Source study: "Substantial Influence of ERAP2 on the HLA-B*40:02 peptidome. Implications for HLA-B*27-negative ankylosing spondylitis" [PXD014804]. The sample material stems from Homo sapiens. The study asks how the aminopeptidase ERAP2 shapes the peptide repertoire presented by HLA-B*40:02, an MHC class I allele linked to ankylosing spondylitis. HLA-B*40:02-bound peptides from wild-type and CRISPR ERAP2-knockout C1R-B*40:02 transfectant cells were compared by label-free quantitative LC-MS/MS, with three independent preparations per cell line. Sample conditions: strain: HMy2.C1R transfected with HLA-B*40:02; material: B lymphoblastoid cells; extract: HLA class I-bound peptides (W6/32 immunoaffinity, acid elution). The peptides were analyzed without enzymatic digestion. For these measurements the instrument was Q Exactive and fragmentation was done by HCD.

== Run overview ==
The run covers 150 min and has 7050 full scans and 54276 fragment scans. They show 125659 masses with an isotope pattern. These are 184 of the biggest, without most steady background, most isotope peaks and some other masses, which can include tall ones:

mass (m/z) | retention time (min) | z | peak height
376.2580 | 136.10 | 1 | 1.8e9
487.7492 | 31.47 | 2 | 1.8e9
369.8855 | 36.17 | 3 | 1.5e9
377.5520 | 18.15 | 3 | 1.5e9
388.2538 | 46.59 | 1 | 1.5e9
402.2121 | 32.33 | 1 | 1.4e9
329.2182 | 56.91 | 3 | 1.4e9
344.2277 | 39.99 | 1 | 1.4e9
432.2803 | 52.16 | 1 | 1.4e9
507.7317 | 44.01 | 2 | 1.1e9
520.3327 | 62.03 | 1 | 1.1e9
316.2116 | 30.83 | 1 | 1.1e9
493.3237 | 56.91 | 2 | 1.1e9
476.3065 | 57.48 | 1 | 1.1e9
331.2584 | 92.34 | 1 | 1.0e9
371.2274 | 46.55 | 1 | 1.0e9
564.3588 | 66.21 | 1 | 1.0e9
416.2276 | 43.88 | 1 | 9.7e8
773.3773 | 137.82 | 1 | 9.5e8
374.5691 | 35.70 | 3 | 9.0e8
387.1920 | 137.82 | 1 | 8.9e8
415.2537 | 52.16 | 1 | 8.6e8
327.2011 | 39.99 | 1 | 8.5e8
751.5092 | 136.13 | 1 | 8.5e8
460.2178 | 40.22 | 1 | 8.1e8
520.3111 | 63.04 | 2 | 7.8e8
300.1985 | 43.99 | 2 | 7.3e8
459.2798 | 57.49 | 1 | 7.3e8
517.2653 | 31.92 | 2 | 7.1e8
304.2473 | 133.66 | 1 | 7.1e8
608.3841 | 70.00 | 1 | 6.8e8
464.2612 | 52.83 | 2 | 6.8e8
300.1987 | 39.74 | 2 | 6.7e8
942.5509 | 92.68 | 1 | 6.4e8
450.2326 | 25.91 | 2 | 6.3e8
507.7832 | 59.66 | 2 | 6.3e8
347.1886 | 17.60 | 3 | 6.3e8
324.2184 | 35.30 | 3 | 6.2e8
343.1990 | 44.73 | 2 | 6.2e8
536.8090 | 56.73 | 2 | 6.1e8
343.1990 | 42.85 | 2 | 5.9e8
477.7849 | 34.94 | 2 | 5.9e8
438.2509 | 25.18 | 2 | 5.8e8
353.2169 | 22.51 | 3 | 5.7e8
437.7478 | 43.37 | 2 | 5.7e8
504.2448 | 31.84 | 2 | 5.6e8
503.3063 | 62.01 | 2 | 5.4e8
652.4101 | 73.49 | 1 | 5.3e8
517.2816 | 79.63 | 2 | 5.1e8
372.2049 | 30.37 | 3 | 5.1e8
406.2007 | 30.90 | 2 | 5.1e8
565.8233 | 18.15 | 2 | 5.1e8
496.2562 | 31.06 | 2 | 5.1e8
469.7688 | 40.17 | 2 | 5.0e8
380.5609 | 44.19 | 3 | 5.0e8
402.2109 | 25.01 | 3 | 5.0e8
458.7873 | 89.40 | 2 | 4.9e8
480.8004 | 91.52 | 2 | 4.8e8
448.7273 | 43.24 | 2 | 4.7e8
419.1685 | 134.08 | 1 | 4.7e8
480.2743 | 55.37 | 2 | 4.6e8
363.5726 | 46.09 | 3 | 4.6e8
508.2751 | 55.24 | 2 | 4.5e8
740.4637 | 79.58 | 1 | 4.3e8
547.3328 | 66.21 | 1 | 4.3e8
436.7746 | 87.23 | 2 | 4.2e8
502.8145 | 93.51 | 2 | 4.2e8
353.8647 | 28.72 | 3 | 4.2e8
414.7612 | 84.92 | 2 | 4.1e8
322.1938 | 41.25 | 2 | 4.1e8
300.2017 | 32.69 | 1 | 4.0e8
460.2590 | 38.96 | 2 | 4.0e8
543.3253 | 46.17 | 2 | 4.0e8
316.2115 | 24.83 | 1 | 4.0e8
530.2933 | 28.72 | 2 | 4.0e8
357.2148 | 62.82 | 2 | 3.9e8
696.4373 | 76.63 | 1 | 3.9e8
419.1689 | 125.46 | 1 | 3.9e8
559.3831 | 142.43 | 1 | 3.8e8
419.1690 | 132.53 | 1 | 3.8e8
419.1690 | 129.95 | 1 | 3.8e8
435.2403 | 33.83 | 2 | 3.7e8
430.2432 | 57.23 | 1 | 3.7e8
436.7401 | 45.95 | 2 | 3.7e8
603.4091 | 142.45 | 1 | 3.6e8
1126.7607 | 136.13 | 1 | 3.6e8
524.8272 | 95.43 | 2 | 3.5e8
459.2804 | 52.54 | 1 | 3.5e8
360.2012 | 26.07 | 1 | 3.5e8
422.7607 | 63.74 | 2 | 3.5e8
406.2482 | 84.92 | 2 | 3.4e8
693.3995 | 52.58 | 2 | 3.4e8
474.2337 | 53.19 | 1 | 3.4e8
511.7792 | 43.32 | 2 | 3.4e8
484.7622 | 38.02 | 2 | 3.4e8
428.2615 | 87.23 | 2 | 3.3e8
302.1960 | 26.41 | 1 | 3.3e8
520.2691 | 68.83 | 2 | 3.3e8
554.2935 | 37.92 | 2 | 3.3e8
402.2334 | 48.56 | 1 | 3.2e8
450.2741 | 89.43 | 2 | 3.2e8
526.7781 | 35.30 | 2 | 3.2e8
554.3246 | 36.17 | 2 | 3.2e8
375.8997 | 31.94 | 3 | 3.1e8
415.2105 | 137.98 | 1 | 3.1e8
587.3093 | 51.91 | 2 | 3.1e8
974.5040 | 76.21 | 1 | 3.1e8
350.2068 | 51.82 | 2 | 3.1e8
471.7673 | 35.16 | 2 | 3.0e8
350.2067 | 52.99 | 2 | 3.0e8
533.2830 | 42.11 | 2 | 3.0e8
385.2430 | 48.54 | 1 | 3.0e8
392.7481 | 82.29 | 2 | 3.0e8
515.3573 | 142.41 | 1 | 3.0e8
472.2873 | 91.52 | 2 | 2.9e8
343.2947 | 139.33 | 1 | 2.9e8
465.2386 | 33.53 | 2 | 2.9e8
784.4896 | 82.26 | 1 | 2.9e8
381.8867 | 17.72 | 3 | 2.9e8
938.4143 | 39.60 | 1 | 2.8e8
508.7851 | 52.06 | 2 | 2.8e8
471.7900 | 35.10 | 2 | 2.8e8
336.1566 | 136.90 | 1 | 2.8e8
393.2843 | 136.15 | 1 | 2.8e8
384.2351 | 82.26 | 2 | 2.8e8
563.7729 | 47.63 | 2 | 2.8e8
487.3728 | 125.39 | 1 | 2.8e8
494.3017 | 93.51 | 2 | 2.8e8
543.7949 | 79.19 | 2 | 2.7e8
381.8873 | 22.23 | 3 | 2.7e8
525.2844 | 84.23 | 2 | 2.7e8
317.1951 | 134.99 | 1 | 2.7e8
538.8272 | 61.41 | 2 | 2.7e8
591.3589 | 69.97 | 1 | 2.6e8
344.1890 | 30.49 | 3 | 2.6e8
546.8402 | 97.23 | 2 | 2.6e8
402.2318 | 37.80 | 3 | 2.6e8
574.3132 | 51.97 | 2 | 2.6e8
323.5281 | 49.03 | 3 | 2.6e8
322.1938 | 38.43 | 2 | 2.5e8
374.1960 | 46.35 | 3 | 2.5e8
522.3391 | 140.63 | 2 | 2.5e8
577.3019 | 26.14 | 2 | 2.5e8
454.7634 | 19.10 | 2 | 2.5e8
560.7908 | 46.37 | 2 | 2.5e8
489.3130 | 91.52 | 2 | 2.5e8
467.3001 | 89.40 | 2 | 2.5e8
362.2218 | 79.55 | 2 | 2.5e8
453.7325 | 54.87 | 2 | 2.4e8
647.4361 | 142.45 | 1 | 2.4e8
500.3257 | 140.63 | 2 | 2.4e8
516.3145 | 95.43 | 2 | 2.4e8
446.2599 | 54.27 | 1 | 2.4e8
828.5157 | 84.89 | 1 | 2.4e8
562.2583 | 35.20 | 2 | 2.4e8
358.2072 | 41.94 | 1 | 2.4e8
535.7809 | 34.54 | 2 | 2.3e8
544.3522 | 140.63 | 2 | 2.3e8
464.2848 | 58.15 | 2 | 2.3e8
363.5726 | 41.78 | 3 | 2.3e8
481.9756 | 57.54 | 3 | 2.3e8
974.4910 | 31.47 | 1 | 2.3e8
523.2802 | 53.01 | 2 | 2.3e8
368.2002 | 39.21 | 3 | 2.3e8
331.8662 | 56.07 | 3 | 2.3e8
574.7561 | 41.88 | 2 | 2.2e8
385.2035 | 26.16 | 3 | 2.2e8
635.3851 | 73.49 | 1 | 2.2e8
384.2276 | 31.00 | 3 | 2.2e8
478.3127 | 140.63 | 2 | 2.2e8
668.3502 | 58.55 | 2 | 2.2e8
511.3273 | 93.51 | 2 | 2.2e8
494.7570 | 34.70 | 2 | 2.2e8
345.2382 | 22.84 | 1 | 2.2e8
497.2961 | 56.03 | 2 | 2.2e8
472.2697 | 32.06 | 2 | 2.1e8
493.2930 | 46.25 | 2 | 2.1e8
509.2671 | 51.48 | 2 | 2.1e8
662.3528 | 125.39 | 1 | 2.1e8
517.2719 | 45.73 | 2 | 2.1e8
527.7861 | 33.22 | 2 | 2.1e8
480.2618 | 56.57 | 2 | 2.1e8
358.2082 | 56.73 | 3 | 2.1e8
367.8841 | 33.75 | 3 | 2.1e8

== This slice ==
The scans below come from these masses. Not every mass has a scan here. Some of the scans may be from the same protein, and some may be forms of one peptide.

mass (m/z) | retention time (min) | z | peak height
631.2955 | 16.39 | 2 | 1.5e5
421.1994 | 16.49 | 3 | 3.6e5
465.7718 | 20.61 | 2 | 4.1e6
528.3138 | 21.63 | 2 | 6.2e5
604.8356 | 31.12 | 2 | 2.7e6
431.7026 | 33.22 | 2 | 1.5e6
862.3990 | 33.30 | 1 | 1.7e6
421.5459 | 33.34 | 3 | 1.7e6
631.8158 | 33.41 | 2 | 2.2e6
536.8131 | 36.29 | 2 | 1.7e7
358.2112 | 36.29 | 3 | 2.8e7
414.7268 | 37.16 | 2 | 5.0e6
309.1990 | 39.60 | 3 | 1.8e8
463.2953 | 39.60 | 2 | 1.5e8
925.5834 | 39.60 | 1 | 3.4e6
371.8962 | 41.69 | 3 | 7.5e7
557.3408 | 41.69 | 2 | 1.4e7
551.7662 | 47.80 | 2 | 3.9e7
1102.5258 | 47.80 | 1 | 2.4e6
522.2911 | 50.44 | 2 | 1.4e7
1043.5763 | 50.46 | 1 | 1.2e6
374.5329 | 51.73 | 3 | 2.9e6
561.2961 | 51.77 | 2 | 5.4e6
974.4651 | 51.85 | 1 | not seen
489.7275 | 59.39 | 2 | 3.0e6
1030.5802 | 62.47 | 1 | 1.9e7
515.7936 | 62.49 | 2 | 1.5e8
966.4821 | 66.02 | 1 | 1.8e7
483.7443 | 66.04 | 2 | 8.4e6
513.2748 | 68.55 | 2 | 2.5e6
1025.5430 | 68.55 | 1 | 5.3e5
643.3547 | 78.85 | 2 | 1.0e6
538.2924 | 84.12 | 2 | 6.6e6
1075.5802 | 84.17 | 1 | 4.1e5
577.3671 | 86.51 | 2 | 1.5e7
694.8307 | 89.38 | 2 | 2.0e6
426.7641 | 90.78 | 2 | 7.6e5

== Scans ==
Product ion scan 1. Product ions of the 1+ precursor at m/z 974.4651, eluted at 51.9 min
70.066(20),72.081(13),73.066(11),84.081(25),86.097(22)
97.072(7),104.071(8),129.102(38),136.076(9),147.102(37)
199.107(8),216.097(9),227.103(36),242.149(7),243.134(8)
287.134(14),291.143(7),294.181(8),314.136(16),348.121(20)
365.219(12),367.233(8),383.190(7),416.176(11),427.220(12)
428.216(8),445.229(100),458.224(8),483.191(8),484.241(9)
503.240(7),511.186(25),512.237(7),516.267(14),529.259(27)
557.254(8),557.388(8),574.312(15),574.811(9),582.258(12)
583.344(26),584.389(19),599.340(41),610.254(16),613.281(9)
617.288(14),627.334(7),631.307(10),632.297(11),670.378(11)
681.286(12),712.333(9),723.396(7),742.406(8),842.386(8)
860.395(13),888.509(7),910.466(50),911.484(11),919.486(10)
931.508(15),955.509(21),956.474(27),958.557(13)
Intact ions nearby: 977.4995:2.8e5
Possible peptides:
1) AEM(ox)YVAKF 0.90
Protein: Elongation factor 2 (EEF2, P13639)
Identified fragments:
72.081 → immonium V
84.081 → immonium K-NH3
136.076 → immonium Y
294.181 → y_2
348.121 → b_3
365.219 → y_3
483.191 → a_4
511.186 → b_4
582.258 → a_5
610.254 → b_5
681.286 → b_6
910.466 → precursor-CH4SO

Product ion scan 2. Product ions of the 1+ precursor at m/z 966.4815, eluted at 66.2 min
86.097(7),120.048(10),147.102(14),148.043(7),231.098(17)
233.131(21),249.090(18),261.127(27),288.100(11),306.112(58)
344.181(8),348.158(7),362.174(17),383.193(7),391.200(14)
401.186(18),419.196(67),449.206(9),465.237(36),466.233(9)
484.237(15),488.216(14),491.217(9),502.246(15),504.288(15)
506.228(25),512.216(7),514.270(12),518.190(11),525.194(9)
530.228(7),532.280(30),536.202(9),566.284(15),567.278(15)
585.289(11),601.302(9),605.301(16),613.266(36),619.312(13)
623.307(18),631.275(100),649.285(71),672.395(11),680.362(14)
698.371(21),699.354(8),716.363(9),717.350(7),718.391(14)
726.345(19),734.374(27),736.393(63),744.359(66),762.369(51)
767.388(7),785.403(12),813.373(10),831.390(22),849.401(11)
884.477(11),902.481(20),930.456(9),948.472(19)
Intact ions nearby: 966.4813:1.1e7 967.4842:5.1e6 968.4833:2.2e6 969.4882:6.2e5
Possible peptides:
1) TEIGTM(ox)ISV 0.99
Protein: Protein PRRC2C (PRRC2C, Q9Y520)
Identified fragments:
86.097 → immonium L/I
231.098 → b_2
233.131 → int(M(ox)I-CO)
249.090 → int(TM(ox))
261.127 → int(M(ox)I)
288.100 → int(GTM(ox)-H2O)
306.112 → int(GTM(ox))
344.181 → b_3
348.158 → int(M(ox)IS)
362.174 → int(TM(ox)I)
383.193 → b_4-H2O
419.196 → int(IGTM(ox))
449.206 → int(TM(ox)IS)
465.237 → y_4
484.237 → b_5-H2O
502.246 → b_5
566.284 → y_5
585.289 → b_6-CH4SO
605.301 → y_6-H2O
623.307 → y_6
631.275 → b_6-H2O
649.285 → b_6
672.395 → y_7-CH4SO
698.371 → b_7-CH4SO
734.374 → a_7
736.393 → y_7
744.359 → b_7-H2O
762.369 → b_7
785.403 → b_8-CH4SO
831.390 → b_8-H2O
849.401 → b_8
902.481 → precursor-CH4SO
948.472 → precursor-H2O

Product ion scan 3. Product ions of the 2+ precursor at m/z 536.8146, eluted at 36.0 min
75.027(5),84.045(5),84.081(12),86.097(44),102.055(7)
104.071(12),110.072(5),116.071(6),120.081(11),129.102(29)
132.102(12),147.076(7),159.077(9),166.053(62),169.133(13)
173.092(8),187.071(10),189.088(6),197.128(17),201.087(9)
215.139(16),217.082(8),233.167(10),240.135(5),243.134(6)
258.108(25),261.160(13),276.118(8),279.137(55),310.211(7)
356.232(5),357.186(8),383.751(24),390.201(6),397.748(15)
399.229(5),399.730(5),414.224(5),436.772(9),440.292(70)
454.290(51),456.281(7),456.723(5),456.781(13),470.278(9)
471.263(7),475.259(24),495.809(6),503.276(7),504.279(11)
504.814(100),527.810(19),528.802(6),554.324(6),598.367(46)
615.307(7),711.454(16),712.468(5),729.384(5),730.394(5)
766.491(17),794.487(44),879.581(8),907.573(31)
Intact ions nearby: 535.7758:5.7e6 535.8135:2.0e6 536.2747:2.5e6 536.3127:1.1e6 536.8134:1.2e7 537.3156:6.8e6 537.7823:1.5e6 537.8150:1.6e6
Possible peptides:
1) AERIKPVLM(ox) 0.99
Protein: Elongation factor 2 (EEF2, P13639)
Identified fragments:
84.045 → immonium E-H2O
84.081 → immonium K-NH3
86.097 → immonium L/I
102.055 → immonium E
166.053 → y_1
169.133 → int(PV-CO)
173.092 → a_2
197.128 → int(PV)
201.087 → b_2
215.139 → y_2-CH4SO
279.137 → y_2
310.211 → int(PVL)
357.186 → b_3
397.748 → b_7(2+)
436.772 → y_7(2+)
454.290 → b_8(2+)
475.259 → y_4
504.814 → precursor-CH4SO(2+)
527.810 → precursor-H2O(2+)
598.367 → b_5
766.491 → a_7
794.487 → b_7
879.581 → a_8
907.573 → b_8

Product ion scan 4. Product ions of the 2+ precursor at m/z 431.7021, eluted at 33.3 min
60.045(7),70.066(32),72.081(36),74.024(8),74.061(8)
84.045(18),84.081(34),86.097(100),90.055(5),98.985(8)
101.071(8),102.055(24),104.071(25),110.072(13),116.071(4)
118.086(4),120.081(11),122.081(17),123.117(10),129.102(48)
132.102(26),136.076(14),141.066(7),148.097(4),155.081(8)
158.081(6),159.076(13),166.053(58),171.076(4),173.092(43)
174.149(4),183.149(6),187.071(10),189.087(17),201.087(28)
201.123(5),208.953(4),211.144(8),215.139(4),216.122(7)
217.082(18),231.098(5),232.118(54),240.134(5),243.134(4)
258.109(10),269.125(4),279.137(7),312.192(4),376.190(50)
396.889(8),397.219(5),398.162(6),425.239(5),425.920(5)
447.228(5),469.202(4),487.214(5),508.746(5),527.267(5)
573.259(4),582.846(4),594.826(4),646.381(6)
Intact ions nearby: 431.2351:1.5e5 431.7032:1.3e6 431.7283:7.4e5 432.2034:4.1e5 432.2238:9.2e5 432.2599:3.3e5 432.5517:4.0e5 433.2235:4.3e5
Possible peptides:
1) AEGASAPLM(ox) 0.99
Protein: Junction plakoglobin (JUP, P14923)
Identified fragments:
60.045 → immonium S
70.066 → immonium P
84.045 → immonium E-H2O
86.097 → immonium L/I
102.055 → immonium E
166.053 → y_1
173.092 → a_2
201.087 → b_2
215.139 → y_2-CH4SO
258.109 → b_3
279.137 → y_2
312.192 → y_3-CH4SO
376.190 → y_3
398.162 → b_5-H2O
447.228 → y_4
469.202 → b_6-H2O
487.214 → b_6

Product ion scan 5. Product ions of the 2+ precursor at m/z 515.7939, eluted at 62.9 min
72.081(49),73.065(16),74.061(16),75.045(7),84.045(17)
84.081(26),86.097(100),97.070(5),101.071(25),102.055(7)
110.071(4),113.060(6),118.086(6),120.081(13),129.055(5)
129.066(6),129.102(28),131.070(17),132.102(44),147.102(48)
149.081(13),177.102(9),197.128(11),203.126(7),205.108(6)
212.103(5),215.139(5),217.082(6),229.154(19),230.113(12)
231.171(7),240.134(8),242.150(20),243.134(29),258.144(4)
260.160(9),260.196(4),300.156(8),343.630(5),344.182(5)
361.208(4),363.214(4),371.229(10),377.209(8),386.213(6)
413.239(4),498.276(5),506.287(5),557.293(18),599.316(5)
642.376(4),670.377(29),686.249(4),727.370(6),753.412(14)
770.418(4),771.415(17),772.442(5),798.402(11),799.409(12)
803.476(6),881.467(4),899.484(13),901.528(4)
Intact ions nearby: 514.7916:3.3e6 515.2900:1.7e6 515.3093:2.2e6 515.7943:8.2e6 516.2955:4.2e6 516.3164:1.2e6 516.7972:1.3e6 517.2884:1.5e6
Possible peptides:
1) KEIGELTQL 0.99
Protein: Ras suppressor protein 1 (RSU1, Q15404)
Identified fragments:
74.061 → immonium T
84.045 → immonium E-H2O
84.081 → immonium K-NH3
86.097 → immonium L/I
101.071 → immonium Q
102.055 → immonium E
132.102 → y_1
240.134 → b_2-H2O
242.150 → y_2-H2O
243.134 → y_2-NH3
258.144 → b_2
260.160 → y_2
300.156 → int(EIG)
344.182 → y_3-NH3
361.208 → y_3
371.229 → b_3
377.209 → b_7-H2O(2+)
386.213 → b_7(2+)
413.239 → int(IGEL)
557.293 → b_5
670.377 → b_6
753.412 → b_7-H2O
881.467 → b_8-H2O
899.484 → b_8

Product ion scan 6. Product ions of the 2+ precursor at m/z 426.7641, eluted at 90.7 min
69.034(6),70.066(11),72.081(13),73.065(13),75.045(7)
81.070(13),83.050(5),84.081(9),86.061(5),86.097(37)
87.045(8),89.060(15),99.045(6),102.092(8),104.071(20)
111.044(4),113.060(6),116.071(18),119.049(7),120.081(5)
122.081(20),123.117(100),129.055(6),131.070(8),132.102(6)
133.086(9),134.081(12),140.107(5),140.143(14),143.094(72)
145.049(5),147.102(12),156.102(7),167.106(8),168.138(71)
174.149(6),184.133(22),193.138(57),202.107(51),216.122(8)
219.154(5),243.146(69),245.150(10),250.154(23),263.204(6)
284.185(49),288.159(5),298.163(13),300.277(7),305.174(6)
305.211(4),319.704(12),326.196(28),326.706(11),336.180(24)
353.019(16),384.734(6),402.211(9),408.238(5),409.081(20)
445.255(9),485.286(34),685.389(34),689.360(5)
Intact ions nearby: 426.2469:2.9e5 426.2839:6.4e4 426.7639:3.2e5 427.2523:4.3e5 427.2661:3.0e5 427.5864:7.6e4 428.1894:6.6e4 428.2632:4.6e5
Possible peptides: no reliable match

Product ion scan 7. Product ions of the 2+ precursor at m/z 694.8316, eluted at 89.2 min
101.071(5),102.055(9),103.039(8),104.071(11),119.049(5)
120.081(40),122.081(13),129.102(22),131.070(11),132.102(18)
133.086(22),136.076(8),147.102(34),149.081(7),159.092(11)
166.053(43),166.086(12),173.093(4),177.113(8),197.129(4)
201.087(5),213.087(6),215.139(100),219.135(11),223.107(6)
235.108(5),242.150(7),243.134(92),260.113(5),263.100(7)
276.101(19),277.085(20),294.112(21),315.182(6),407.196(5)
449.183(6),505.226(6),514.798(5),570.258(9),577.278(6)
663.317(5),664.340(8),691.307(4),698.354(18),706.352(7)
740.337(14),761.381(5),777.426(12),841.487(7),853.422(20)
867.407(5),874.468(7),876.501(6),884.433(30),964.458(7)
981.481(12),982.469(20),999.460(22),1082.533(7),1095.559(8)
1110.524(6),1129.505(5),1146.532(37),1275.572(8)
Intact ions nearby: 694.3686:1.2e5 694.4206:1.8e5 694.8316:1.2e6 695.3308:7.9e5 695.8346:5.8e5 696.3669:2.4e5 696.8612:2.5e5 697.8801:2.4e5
Possible peptides:
1) IEFDWKYIQM(ox) 0.99
Protein: BOS complex subunit TMEM147 (TMEM147, Q9BVK8)
Identified fragments:
101.071 → immonium Q
102.055 → immonium E
120.081 → immonium F
136.076 → immonium Y
159.092 → immonium W
166.053 → y_1
215.139 → a_2
235.108 → int(FD-CO)
242.150 → int(IQ)
243.134 → b_2
263.100 → int(FD)
276.101 → y_2-H2O
277.085 → y_2-NH3
294.112 → y_2
315.182 → int(WK)
407.196 → y_3
449.183 → int(FDW)
505.226 → b_4
570.258 → y_4
577.278 → int(FDWK)
663.317 → a_5
691.307 → b_5
698.354 → y_5
867.407 → y_6-NH3
884.433 → y_6
964.458 → b_7-H2O
982.469 → b_7
999.460 → y_7
1082.533 → y_8-CH4SO
1095.559 → b_8
1129.505 → y_8-NH3
1146.532 → y_8
1275.572 → y_9

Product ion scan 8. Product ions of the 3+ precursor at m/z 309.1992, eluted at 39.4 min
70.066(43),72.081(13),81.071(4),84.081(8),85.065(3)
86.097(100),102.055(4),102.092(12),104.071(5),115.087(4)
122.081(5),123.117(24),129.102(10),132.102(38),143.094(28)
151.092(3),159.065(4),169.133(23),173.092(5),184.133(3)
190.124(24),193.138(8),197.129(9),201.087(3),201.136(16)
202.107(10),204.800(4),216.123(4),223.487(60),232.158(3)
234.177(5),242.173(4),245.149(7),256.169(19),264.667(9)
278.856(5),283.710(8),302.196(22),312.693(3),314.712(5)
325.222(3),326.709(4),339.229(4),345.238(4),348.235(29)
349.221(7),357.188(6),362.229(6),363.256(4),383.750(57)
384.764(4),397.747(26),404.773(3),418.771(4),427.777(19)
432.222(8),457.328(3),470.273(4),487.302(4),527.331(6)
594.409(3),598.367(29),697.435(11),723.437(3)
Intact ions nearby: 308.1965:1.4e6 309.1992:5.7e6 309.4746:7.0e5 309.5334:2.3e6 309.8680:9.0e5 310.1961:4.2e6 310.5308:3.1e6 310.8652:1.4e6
Against scan 3, this peptide measures about 147.04 Da lighter. The peaks in common include that scan's b_2, b_3, b_5 and b_7(2+). Shifted by that mass, divided by the ion's charge: scan 3's y_2 to 132.102 (y_1 here), y_7(2+) to 363.256 (y_6(2+) here).
Possible peptides:
1) AERIKPVL 0.99
Protein: Elongation factor 2 (EEF2, P13639)
Identified fragments:
70.066 → immonium P
72.081 → immonium V
84.081 → immonium K-NH3
86.097 → immonium L/I
102.055 → immonium E
132.102 → y_1
173.092 → a_2
201.087 → b_2
325.222 → int(KPV)
357.188 → b_3
363.256 → y_6(2+)
397.747 → b_7(2+)
418.771 → y_7-H2O(2+)
427.777 → y_7(2+)
470.273 → b_4
527.331 → int(ERIK)
598.367 → b_5

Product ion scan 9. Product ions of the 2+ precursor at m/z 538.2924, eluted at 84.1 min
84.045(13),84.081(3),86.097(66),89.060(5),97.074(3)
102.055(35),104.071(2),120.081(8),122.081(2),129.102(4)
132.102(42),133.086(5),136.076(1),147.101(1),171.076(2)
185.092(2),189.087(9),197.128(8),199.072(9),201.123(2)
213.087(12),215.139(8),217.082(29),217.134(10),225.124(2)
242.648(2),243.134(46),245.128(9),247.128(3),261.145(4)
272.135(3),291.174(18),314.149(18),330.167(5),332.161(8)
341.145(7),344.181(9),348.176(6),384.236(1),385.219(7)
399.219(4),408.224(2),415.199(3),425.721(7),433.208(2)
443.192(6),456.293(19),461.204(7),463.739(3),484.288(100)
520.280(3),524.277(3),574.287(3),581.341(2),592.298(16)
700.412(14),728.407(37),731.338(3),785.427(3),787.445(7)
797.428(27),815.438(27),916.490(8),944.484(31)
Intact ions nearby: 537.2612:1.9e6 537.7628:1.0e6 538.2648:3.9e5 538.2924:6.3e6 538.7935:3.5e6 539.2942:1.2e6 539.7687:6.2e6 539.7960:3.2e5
Possible peptides:
1) RDIVPFSEL 0.99
Protein: Lamina-associated polypeptide 2, isoform alpha (TMPO, P42166)
Identified fragments:
84.045 → immonium E-H2O
86.097 → immonium L/I
102.055 → immonium E
120.081 → immonium F
132.102 → y_1
189.087 → int(SE-CO)
197.128 → int(VP)
199.072 → int(SE-H2O)
217.082 → int(SE)
217.134 → int(PF-CO)
242.648 → b_4(2+)
243.134 → y_2-H2O
245.128 → int(PF)
261.145 → y_2
272.135 → b_2
291.174 → b_5(2+)
314.149 → int(PFS-H2O)
330.167 → y_3-H2O
332.161 → int(PFS)
348.176 → y_3
385.219 → b_3
399.219 → b_7-H2O(2+)
408.224 → b_7(2+)
456.293 → a_4
461.204 → int(PFSE)
463.739 → b_8-H2O(2+)
484.288 → b_4
574.287 → y_5-H2O
581.341 → b_5
592.298 → y_5
700.412 → a_6
728.407 → b_6
787.445 → a_7
797.428 → b_7-H2O
815.438 → b_7
916.490 → a_8
944.484 → b_8

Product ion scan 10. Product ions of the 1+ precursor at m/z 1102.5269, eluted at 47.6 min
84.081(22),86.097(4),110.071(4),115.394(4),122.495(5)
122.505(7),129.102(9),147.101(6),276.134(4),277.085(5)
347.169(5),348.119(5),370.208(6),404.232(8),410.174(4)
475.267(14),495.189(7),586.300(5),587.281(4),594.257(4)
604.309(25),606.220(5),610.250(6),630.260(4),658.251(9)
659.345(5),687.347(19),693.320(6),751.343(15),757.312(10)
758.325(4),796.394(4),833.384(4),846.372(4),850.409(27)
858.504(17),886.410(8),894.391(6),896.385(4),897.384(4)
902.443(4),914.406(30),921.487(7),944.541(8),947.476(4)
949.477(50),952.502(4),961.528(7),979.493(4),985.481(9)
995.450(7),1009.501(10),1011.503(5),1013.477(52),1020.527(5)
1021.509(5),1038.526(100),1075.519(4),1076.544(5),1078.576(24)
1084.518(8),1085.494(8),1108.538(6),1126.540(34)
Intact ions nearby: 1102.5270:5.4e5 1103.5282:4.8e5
Possible peptides:
1) KQFAEM(ox)YVA 0.99
Protein: Elongation factor 2 (EEF2, P13639)
Identified fragments:
84.081 → immonium K-NH3
347.169 → int(QFA)
404.232 → b_3
410.174 → int(M(ox)YV)
475.267 → b_4
495.189 → int(FAEM(ox))
586.300 → b_5-H2O
587.281 → b_5-NH3
604.309 → b_5
610.250 → y_5-H2O
687.347 → b_6-CH4SO
751.343 → b_6
846.372 → y_7
850.409 → b_7-CH4SO
886.410 → a_7
897.384 → b_7-NH3
914.406 → b_7
949.477 → b_8-CH4SO
985.481 → a_8
1013.477 → b_8
1038.526 → precursor-CH4SO
1084.518 → precursor-H2O
1085.494 → precursor-NH3

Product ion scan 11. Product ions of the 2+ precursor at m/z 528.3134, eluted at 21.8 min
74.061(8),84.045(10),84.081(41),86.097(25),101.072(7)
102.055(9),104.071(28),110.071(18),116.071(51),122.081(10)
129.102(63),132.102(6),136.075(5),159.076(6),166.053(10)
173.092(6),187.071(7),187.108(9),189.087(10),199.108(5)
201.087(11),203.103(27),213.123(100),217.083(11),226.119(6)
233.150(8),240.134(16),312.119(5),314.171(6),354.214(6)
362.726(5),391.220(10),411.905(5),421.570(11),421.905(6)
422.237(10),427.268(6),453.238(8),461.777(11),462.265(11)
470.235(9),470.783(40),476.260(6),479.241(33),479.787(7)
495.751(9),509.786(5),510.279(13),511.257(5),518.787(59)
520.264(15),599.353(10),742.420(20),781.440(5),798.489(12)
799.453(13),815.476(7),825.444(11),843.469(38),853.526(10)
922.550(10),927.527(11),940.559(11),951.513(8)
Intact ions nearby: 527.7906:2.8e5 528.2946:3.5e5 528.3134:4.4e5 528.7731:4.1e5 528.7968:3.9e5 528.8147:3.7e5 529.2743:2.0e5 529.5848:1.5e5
Possible peptides:
1) KEKRPTISP 0.95
Protein: Dual specificity protein phosphatase 16 (DUSP16, Q9BY84)
Identified fragments:
74.061 → immonium T
84.045 → immonium E-H2O
84.081 → immonium K-NH3
86.097 → immonium L/I
102.055 → immonium E
116.071 → y_1
203.103 → y_2
240.134 → b_2-H2O
427.268 → b_7(2+)
461.777 → b_8-H2O(2+)
462.265 → b_8-NH3(2+)
470.783 → b_8(2+)
798.489 → y_7
853.526 → b_7
922.550 → b_8-H2O
927.527 → y_8
940.559 → b_8

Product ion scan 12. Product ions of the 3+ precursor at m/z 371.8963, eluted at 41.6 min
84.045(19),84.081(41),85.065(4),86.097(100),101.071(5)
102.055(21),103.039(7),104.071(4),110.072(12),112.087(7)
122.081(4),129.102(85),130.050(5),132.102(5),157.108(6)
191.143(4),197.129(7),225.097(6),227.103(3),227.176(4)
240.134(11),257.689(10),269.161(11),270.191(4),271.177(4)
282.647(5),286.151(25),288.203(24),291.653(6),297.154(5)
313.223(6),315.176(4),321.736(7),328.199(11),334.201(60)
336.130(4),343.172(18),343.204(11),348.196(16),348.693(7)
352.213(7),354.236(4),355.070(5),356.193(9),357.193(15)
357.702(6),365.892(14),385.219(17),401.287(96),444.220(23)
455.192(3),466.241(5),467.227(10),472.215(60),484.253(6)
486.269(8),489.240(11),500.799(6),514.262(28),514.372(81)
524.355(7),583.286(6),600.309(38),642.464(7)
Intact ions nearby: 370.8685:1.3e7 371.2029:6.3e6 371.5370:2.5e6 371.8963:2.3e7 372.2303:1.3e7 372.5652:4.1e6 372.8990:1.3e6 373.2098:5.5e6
Possible peptides:
1) REGEKLIRL 0.99
Protein: Interferon-induced GTP-binding protein Mx1 (MX1, P20591)
Identified fragments:
84.045 → immonium E-H2O
84.081 → immonium K-NH3
86.097 → immonium L/I
102.055 → immonium E
112.087 → immonium R-NH3
132.102 → y_1
227.176 → int(LI)
257.689 → y_4(2+)
270.191 → y_2-H2O
271.177 → y_2-NH3
286.151 → b_2
288.203 → y_2
291.653 → b_5-H2O(2+)
313.223 → y_5-NH3(2+)
315.176 → a_3
321.736 → y_5(2+)
343.172 → b_3
348.196 → b_6-H2O(2+)
365.892 → precursor-H2O(3+)
401.287 → y_3
444.220 → a_4
455.192 → b_4-NH3
472.215 → b_4
514.372 → y_4
583.286 → b_5-NH3
600.309 → b_5
642.464 → y_5
Probably mixed in: REVEIQSHL (3+, m/z 370.87): y_2 269.161, y_3 356.193, b_3 385.219, y_4 484.253, b_4 514.262

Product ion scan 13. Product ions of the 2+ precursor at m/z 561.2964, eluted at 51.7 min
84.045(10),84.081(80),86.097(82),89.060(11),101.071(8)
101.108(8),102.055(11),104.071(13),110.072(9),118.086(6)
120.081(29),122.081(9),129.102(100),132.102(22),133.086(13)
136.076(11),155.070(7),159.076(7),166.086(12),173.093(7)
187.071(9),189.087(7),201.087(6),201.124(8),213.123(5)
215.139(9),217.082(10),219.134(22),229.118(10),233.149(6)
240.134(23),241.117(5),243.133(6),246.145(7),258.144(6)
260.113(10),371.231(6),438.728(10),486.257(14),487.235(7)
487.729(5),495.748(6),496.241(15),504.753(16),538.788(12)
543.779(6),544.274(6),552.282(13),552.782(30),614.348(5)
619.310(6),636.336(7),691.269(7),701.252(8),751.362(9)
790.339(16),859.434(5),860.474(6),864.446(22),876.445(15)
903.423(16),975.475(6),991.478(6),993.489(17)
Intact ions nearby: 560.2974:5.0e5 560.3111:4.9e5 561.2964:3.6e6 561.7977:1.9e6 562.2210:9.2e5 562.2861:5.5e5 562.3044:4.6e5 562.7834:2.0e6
Possible peptides:
1) KELDKFDNL 0.99
Protein: Protein PRRC2C (PRRC2C, Q9Y520)
Identified fragments:
84.045 → immonium E-H2O
84.081 → immonium K-NH3
86.097 → immonium L/I
101.108 → a_1
102.055 → immonium E
120.081 → immonium F
132.102 → y_1
215.139 → int(EL-CO)
229.118 → y_2-NH3
240.134 → b_2-H2O
241.117 → b_2-NH3
243.133 → int(EL)
246.145 → y_2
258.144 → b_2
371.231 → b_3
438.728 → b_7(2+)
486.257 → b_4
487.235 → b_8-NH3(2+)
495.748 → b_8(2+)
552.782 → precursor-NH3(2+)
614.348 → b_5
619.310 → y_5-NH3
636.336 → y_5
751.362 → y_6
864.446 → y_7
876.445 → b_7
975.475 → y_8-H2O
993.489 → y_8

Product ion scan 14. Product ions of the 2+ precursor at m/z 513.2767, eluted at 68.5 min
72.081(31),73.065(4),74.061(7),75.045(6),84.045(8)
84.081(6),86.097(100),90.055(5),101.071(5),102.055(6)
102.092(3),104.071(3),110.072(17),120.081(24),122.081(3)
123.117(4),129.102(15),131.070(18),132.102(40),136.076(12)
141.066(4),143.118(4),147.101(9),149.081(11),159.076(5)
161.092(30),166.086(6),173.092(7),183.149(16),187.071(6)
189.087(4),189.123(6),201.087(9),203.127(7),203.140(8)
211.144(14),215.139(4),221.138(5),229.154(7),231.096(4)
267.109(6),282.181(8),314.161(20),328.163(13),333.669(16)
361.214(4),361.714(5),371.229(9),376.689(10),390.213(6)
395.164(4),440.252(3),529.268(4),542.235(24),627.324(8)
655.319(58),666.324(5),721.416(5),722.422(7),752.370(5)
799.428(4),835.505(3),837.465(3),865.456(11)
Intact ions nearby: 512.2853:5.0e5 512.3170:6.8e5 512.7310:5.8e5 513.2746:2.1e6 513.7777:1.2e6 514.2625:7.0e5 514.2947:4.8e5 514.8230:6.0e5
Possible peptides:
1) HEQFIPIAA 0.99
Protein: Protein PRRC2C (PRRC2C, Q9Y520)
Identified fragments:
84.045 → immonium E-H2O
86.097 → immonium L/I
90.055 → y_1
101.071 → immonium Q
102.055 → immonium E
110.072 → immonium H
120.081 → immonium F
161.092 → y_2
183.149 → int(IP-CO)
211.144 → int(IP)
267.109 → b_2
282.181 → int(PIA)
328.163 → b_5(2+)
371.229 → y_4
376.689 → b_6(2+)
395.164 → b_3
542.235 → b_4
627.324 → a_5
655.319 → b_5
752.370 → b_6
837.465 → a_7
865.456 → b_7

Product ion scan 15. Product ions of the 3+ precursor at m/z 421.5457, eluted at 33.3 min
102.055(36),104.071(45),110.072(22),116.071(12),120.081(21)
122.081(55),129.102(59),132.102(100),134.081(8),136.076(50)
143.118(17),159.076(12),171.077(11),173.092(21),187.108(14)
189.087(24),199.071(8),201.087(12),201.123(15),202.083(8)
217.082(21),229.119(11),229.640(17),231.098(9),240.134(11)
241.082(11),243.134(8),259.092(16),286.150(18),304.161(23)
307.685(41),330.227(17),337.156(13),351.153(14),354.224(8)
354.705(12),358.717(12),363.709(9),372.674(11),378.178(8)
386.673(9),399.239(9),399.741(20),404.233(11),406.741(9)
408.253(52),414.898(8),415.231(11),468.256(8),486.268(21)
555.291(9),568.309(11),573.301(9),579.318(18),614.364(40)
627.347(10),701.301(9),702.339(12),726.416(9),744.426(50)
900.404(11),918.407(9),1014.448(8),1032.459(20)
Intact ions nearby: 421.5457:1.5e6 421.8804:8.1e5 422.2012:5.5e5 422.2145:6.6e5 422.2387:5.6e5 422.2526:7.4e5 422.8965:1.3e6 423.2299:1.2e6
Possible peptides:
1) RETVSEESNVL 0.99
Protein: Elongation factor 2 (EEF2, P13639)
Identified fragments:
102.055 → immonium E
132.102 → y_1
286.150 → b_2
468.256 → b_4-H2O
486.268 → b_4
555.291 → b_5-H2O
573.301 → b_5
702.339 → b_6
900.404 → b_8-H2O
918.407 → b_8
1014.448 → b_9-H2O
1032.459 → b_9

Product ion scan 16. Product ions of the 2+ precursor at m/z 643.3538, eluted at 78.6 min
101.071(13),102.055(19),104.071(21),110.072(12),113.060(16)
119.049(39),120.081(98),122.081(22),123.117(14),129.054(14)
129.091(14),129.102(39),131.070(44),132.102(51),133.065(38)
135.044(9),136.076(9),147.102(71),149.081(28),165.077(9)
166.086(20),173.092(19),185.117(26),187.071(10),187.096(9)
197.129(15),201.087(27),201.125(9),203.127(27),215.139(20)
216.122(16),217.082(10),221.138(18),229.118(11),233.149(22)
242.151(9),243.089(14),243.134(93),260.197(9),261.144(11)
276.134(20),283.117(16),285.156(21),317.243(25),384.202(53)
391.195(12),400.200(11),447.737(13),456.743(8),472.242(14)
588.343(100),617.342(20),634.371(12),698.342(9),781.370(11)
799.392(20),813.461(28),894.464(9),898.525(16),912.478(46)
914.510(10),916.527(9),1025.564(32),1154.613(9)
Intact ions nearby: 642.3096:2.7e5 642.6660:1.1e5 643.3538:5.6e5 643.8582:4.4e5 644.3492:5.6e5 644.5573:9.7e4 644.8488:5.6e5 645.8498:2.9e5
Possible peptides:
1) KEQSPQTLLEL 0.99
Protein: Protein phosphatase 1 regulatory inhibitor subunit 16B (PPP1R16B, Q96T49)
Identified fragments:
101.071 → immonium Q
102.055 → immonium E
132.102 → y_1
243.134 → y_2-H2O
261.144 → y_2
391.195 → b_7-H2O(2+)
400.200 → b_7(2+)
447.737 → b_8-H2O(2+)
456.743 → b_8(2+)
698.342 → b_6
799.392 → b_7
813.461 → y_7
894.464 → b_8-H2O
912.478 → b_8
1025.564 → b_9
1154.613 → b_10

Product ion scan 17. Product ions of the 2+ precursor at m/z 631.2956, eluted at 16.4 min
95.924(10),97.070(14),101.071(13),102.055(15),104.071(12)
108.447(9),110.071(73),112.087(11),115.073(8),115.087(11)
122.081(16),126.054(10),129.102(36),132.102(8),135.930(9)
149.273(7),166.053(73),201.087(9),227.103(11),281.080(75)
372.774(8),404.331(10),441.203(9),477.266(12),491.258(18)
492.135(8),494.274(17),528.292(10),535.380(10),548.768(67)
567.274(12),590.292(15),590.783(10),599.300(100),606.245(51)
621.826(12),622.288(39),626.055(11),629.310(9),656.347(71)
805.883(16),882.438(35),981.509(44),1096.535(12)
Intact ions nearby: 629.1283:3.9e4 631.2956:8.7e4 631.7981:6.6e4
Possible peptides:
1) REKNQPEVDM(ox) 0.99
Protein: Ras suppressor protein 1 (RSU1, Q15404)
Identified fragments:
101.071 → immonium Q
102.055 → immonium E
112.087 → immonium R-NH3
166.053 → y_1
227.103 → int(PE)
281.080 → y_2
491.258 → b_8(2+)
528.292 → b_4
548.768 → b_9(2+)
599.300 → precursor-CH4SO(2+)
606.245 → y_5
622.288 → precursor-H2O(2+)
656.347 → b_5
882.438 → b_7
981.509 → b_8
1096.535 → b_9

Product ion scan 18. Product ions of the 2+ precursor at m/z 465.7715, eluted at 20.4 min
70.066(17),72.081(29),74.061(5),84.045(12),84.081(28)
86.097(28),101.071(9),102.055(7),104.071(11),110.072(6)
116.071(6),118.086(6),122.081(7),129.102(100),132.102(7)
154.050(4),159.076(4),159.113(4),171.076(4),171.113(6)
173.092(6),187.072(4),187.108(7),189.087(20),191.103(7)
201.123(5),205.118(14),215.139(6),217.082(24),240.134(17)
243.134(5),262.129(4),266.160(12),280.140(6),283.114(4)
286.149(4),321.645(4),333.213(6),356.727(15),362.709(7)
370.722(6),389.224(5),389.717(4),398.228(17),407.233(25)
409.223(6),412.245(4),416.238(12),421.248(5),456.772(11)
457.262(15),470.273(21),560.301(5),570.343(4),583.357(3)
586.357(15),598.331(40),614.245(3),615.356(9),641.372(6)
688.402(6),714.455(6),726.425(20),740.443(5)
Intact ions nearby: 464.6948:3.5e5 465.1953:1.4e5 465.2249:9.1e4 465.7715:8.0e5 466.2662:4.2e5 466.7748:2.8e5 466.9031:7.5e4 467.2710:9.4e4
Possible peptides:
1) REAIQKSV 0.95
Protein: Ribonuclease P/MRP protein subunit POP5 (POP5, Q969H6)
Identified fragments:
72.081 → immonium V
84.045 → immonium E-H2O
84.081 → immonium K-NH3
86.097 → immonium L/I
101.071 → immonium Q
102.055 → immonium E
118.086 → y_1
187.108 → y_2-H2O
205.118 → y_2
286.149 → b_2
333.213 → y_3
398.228 → b_7-H2O(2+)
407.233 → b_7(2+)
456.772 → precursor-H2O(2+)
457.262 → precursor-NH3(2+)
470.273 → b_4
598.331 → b_5
726.425 → b_6

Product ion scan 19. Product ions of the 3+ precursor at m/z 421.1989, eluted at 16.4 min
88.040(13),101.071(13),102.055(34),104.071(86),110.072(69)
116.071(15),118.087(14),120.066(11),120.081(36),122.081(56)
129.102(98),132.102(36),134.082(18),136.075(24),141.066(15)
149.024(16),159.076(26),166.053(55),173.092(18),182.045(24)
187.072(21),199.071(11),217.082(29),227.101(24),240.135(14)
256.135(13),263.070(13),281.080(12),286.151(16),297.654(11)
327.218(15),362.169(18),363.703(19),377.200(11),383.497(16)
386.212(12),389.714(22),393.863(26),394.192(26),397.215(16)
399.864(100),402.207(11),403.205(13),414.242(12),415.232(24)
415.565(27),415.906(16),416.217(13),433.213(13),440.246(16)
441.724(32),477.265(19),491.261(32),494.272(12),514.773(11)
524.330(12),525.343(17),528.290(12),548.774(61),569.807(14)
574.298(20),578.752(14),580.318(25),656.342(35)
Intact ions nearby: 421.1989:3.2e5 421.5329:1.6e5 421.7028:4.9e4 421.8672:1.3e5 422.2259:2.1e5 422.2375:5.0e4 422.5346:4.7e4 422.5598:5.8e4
The same neutral mass as scan 17, in a different charge state and at about the same time. Shared peaks include scan 17's b_4, b_5, b_8(2+), b_9(2+), y_1 and y_2.
Possible peptides:
1) REKNQPEVDM(ox) 0.99
Protein: Ras suppressor protein 1 (RSU1, Q15404)
Identified fragments:
88.040 → immonium D
101.071 → immonium Q
102.055 → immonium E
166.053 → y_1
217.082 → y_2-CH4SO
256.135 → b_4-NH3(2+)
263.070 → y_2-H2O
281.080 → y_2
286.151 → b_2
377.200 → b_6(2+)
397.215 → b_3-NH3
399.864 → precursor-CH4SO(3+)
414.242 → b_3
433.213 → b_7-NH3(2+)
441.724 → b_7(2+)
491.261 → b_8(2+)
528.290 → b_4
548.774 → b_9(2+)
656.342 → b_5

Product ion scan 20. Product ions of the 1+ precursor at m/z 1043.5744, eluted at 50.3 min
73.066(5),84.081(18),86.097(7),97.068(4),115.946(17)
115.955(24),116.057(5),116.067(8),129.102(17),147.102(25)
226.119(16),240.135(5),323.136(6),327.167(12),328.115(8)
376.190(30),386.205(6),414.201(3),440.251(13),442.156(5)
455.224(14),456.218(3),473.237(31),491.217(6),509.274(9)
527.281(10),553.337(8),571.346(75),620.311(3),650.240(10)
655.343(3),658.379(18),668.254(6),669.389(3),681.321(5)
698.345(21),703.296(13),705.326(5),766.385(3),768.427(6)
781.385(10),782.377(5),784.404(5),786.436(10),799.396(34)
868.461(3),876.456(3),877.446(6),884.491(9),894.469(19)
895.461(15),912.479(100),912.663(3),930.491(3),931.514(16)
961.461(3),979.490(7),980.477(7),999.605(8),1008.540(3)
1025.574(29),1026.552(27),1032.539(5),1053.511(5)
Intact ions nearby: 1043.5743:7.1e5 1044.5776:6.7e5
Relative to scan 16, the neutral mass is about 242.13 Da lighter. The peaks in common include that scan's b_6, b_7 and b_8. Shifted by that mass: scan 16's y_7 to 571.346 (y_5 here).
Possible peptides:
1) KEQSPQTLL 0.99
Protein: Protein phosphatase 1 regulatory inhibitor subunit 16B (PPP1R16B, Q96T49)
Identified fragments:
84.081 → immonium K-NH3
86.097 → immonium L/I
226.119 → int(PQ)
327.167 → int(PQT)
386.205 → b_3
414.201 → int(SPQT)
440.251 → int(PQTL)
455.224 → b_4-H2O
473.237 → b_4
553.337 → y_5-H2O
571.346 → y_5
658.379 → y_6
681.321 → b_6-NH3
698.345 → b_6
768.427 → y_7-H2O
781.385 → b_7-H2O
786.436 → y_7
799.396 → b_7
884.491 → a_8
894.469 → b_8-H2O
895.461 → b_8-NH3
912.479 → b_8
1026.552 → precursor-NH3

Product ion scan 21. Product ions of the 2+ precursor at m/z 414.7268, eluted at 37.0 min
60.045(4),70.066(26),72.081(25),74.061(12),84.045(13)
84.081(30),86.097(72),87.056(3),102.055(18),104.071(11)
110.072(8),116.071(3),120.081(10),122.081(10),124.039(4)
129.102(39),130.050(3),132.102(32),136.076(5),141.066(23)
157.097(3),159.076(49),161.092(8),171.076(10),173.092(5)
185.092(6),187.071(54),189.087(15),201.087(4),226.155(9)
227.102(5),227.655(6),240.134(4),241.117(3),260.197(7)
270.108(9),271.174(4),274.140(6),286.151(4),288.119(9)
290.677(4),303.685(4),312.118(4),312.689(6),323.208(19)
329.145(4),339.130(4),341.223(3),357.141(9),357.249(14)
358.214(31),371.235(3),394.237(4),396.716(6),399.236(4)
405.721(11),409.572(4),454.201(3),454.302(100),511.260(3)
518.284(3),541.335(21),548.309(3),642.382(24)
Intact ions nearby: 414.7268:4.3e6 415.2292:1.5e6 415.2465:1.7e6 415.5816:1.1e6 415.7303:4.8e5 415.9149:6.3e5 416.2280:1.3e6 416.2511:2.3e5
Possible peptides:
1) GETSPPKL 0.99
Protein: DNA topoisomerase 3-alpha (TOP3A, Q13472)
Identified fragments:
60.045 → immonium S
70.066 → immonium P
74.061 → immonium T
84.045 → immonium E-H2O
84.081 → immonium K-NH3
86.097 → immonium L/I
102.055 → immonium E
132.102 → y_1
157.097 → int(SP-CO)
159.076 → a_2
161.092 → int(TS-CO)
171.076 → int(TS-H2O)
185.092 → int(SP)
187.071 → b_2
189.087 → int(TS)
226.155 → int(PK)
227.655 → y_4(2+)
260.197 → y_2
270.108 → b_3-H2O
271.174 → y_5(2+)
288.119 → b_3
312.689 → y_6-H2O(2+)
323.208 → int(PPK)
357.141 → b_4-H2O
357.249 → y_3
405.721 → precursor-H2O(2+)
454.302 → y_4
541.335 → y_5
642.382 → y_6

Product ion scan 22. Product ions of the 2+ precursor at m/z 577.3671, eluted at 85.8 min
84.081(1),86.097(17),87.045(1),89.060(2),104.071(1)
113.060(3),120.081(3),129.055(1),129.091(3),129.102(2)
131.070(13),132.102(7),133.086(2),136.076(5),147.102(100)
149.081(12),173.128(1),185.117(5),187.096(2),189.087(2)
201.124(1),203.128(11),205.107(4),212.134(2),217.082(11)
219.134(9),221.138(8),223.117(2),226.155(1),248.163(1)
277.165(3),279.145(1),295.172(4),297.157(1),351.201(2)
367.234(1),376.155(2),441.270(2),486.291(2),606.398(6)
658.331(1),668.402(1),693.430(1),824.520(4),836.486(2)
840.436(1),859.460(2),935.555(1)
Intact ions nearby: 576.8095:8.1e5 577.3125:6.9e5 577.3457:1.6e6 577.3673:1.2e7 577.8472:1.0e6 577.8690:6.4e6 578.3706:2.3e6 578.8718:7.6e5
Possible peptides: unassigned

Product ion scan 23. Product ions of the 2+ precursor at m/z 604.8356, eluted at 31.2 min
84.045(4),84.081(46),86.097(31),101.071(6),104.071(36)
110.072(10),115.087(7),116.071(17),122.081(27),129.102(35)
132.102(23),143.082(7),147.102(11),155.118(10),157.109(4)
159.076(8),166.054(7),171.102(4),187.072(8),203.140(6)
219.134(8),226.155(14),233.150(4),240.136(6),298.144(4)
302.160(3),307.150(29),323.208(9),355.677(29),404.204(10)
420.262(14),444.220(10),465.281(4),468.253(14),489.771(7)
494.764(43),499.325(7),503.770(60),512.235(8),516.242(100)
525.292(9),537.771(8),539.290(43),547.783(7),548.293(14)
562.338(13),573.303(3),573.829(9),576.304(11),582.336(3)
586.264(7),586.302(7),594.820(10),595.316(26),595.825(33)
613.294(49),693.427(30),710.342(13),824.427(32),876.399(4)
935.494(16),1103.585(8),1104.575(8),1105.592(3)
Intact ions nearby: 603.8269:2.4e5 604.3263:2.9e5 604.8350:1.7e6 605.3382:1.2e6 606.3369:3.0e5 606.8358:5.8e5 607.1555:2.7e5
Possible peptides:
1) RETEPPPKAAL 0.99
Protein: DNA ligase 1 (LIG1, P18858)
Identified fragments:
84.045 → immonium E-H2O
84.081 → immonium K-NH3
86.097 → immonium L/I
115.087 → int(AA-CO)
132.102 → y_1
143.082 → int(AA)
203.140 → y_2
226.155 → int(PK)
298.144 → b_5-H2O(2+)
307.150 → b_5(2+)
323.208 → int(PPK)
355.677 → b_6(2+)
404.204 → b_7(2+)
420.262 → int(PPPK)
465.281 → int(PPKAA)
468.253 → b_8(2+)
494.764 → b_9-H2O(2+)
499.325 → y_5
503.770 → b_9(2+)
516.242 → b_4
539.290 → b_10(2+)
562.338 → int(PPPKAA)
595.825 → precursor-H2O(2+)
613.294 → b_5
693.427 → y_7
710.342 → b_6
935.494 → b_8

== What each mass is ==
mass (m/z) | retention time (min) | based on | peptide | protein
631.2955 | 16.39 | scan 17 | REKNQPEVDM(ox) | RSU1
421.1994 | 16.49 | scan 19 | REKNQPEVDM(ox) | RSU1
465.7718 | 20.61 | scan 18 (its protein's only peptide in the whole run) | REAIQKSV | POP5 (rests on one peptide)
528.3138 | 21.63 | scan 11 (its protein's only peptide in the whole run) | KEKRPTISP | DUSP16 (rests on one peptide)
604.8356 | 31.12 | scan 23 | RETEPPPKAAL | LIG1
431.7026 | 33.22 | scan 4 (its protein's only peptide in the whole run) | AEGASAPLM(ox) | JUP (rests on one peptide)
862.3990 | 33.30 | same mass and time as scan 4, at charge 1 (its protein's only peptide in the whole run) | AEGASAPLM(ox) | JUP (rests on one peptide)
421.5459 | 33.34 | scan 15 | RETVSEESNVL | EEF2
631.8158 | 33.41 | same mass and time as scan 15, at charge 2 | RETVSEESNVL | EEF2
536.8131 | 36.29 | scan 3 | AERIKPVLM(ox) | EEF2
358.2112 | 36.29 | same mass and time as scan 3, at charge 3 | AERIKPVLM(ox) | EEF2
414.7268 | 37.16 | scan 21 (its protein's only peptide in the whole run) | GETSPPKL | TOP3A (rests on one peptide)
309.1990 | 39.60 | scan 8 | AERIKPVL | EEF2
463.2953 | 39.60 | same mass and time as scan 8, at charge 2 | AERIKPVL | EEF2
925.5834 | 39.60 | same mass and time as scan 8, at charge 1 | AERIKPVL | EEF2
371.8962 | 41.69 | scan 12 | REGEKLIRL | MX1
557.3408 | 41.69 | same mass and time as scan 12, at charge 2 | REGEKLIRL | MX1
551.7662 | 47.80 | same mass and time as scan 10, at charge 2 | KQFAEM(ox)YVA | EEF2
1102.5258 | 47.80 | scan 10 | KQFAEM(ox)YVA | EEF2
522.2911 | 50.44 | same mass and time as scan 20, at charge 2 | KEQSPQTLL | PPP1R16B
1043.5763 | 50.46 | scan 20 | KEQSPQTLL | PPP1R16B
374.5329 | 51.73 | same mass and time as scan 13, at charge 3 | KELDKFDNL | PRRC2C
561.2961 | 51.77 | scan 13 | KELDKFDNL | PRRC2C
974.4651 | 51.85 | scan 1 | AEM(ox)YVAKF | EEF2
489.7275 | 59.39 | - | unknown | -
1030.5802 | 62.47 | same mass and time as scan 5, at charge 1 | KEIGELTQL | RSU1
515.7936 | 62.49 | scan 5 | KEIGELTQL | RSU1
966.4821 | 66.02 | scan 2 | TEIGTM(ox)ISV | PRRC2C
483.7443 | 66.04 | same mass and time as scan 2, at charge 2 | TEIGTM(ox)ISV | PRRC2C
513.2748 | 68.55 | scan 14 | HEQFIPIAA | PRRC2C
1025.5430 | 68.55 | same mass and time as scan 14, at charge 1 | HEQFIPIAA | PRRC2C
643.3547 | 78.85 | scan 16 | KEQSPQTLLEL | PPP1R16B
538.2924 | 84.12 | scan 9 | RDIVPFSEL | TMPO
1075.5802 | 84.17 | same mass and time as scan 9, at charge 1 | RDIVPFSEL | TMPO
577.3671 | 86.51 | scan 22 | unknown | -
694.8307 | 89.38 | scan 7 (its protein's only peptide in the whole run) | IEFDWKYIQM(ox) | TMEM147 (rests on one peptide)
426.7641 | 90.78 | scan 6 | unknown | -

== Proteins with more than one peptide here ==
- Scans 1, 3, 8, 10 and 15: 5 peptides of Elongation factor 2 (EEF2, P13639). These scans cover residues 148-156, 226-236 and 580-590 of its 858 residues.
- Scans 2, 13 and 14: 3 peptides of Protein PRRC2C (PRRC2C, Q9Y520). These scans cover residues 303-311, 1394-1402 and 2166-2174 of its 2896 residues.
- Scans 5, 17 and 19: 2 peptides of Ras suppressor protein 1 (RSU1, Q15404). These scans cover residues 13-22 and 174-182 of its 277 residues.
- Scans 16 and 20: 2 peptides of Protein phosphatase 1 regulatory inhibitor subunit 16B (PPP1R16B, Q96T49). These scans cover residues 473-483 of its 567 residues.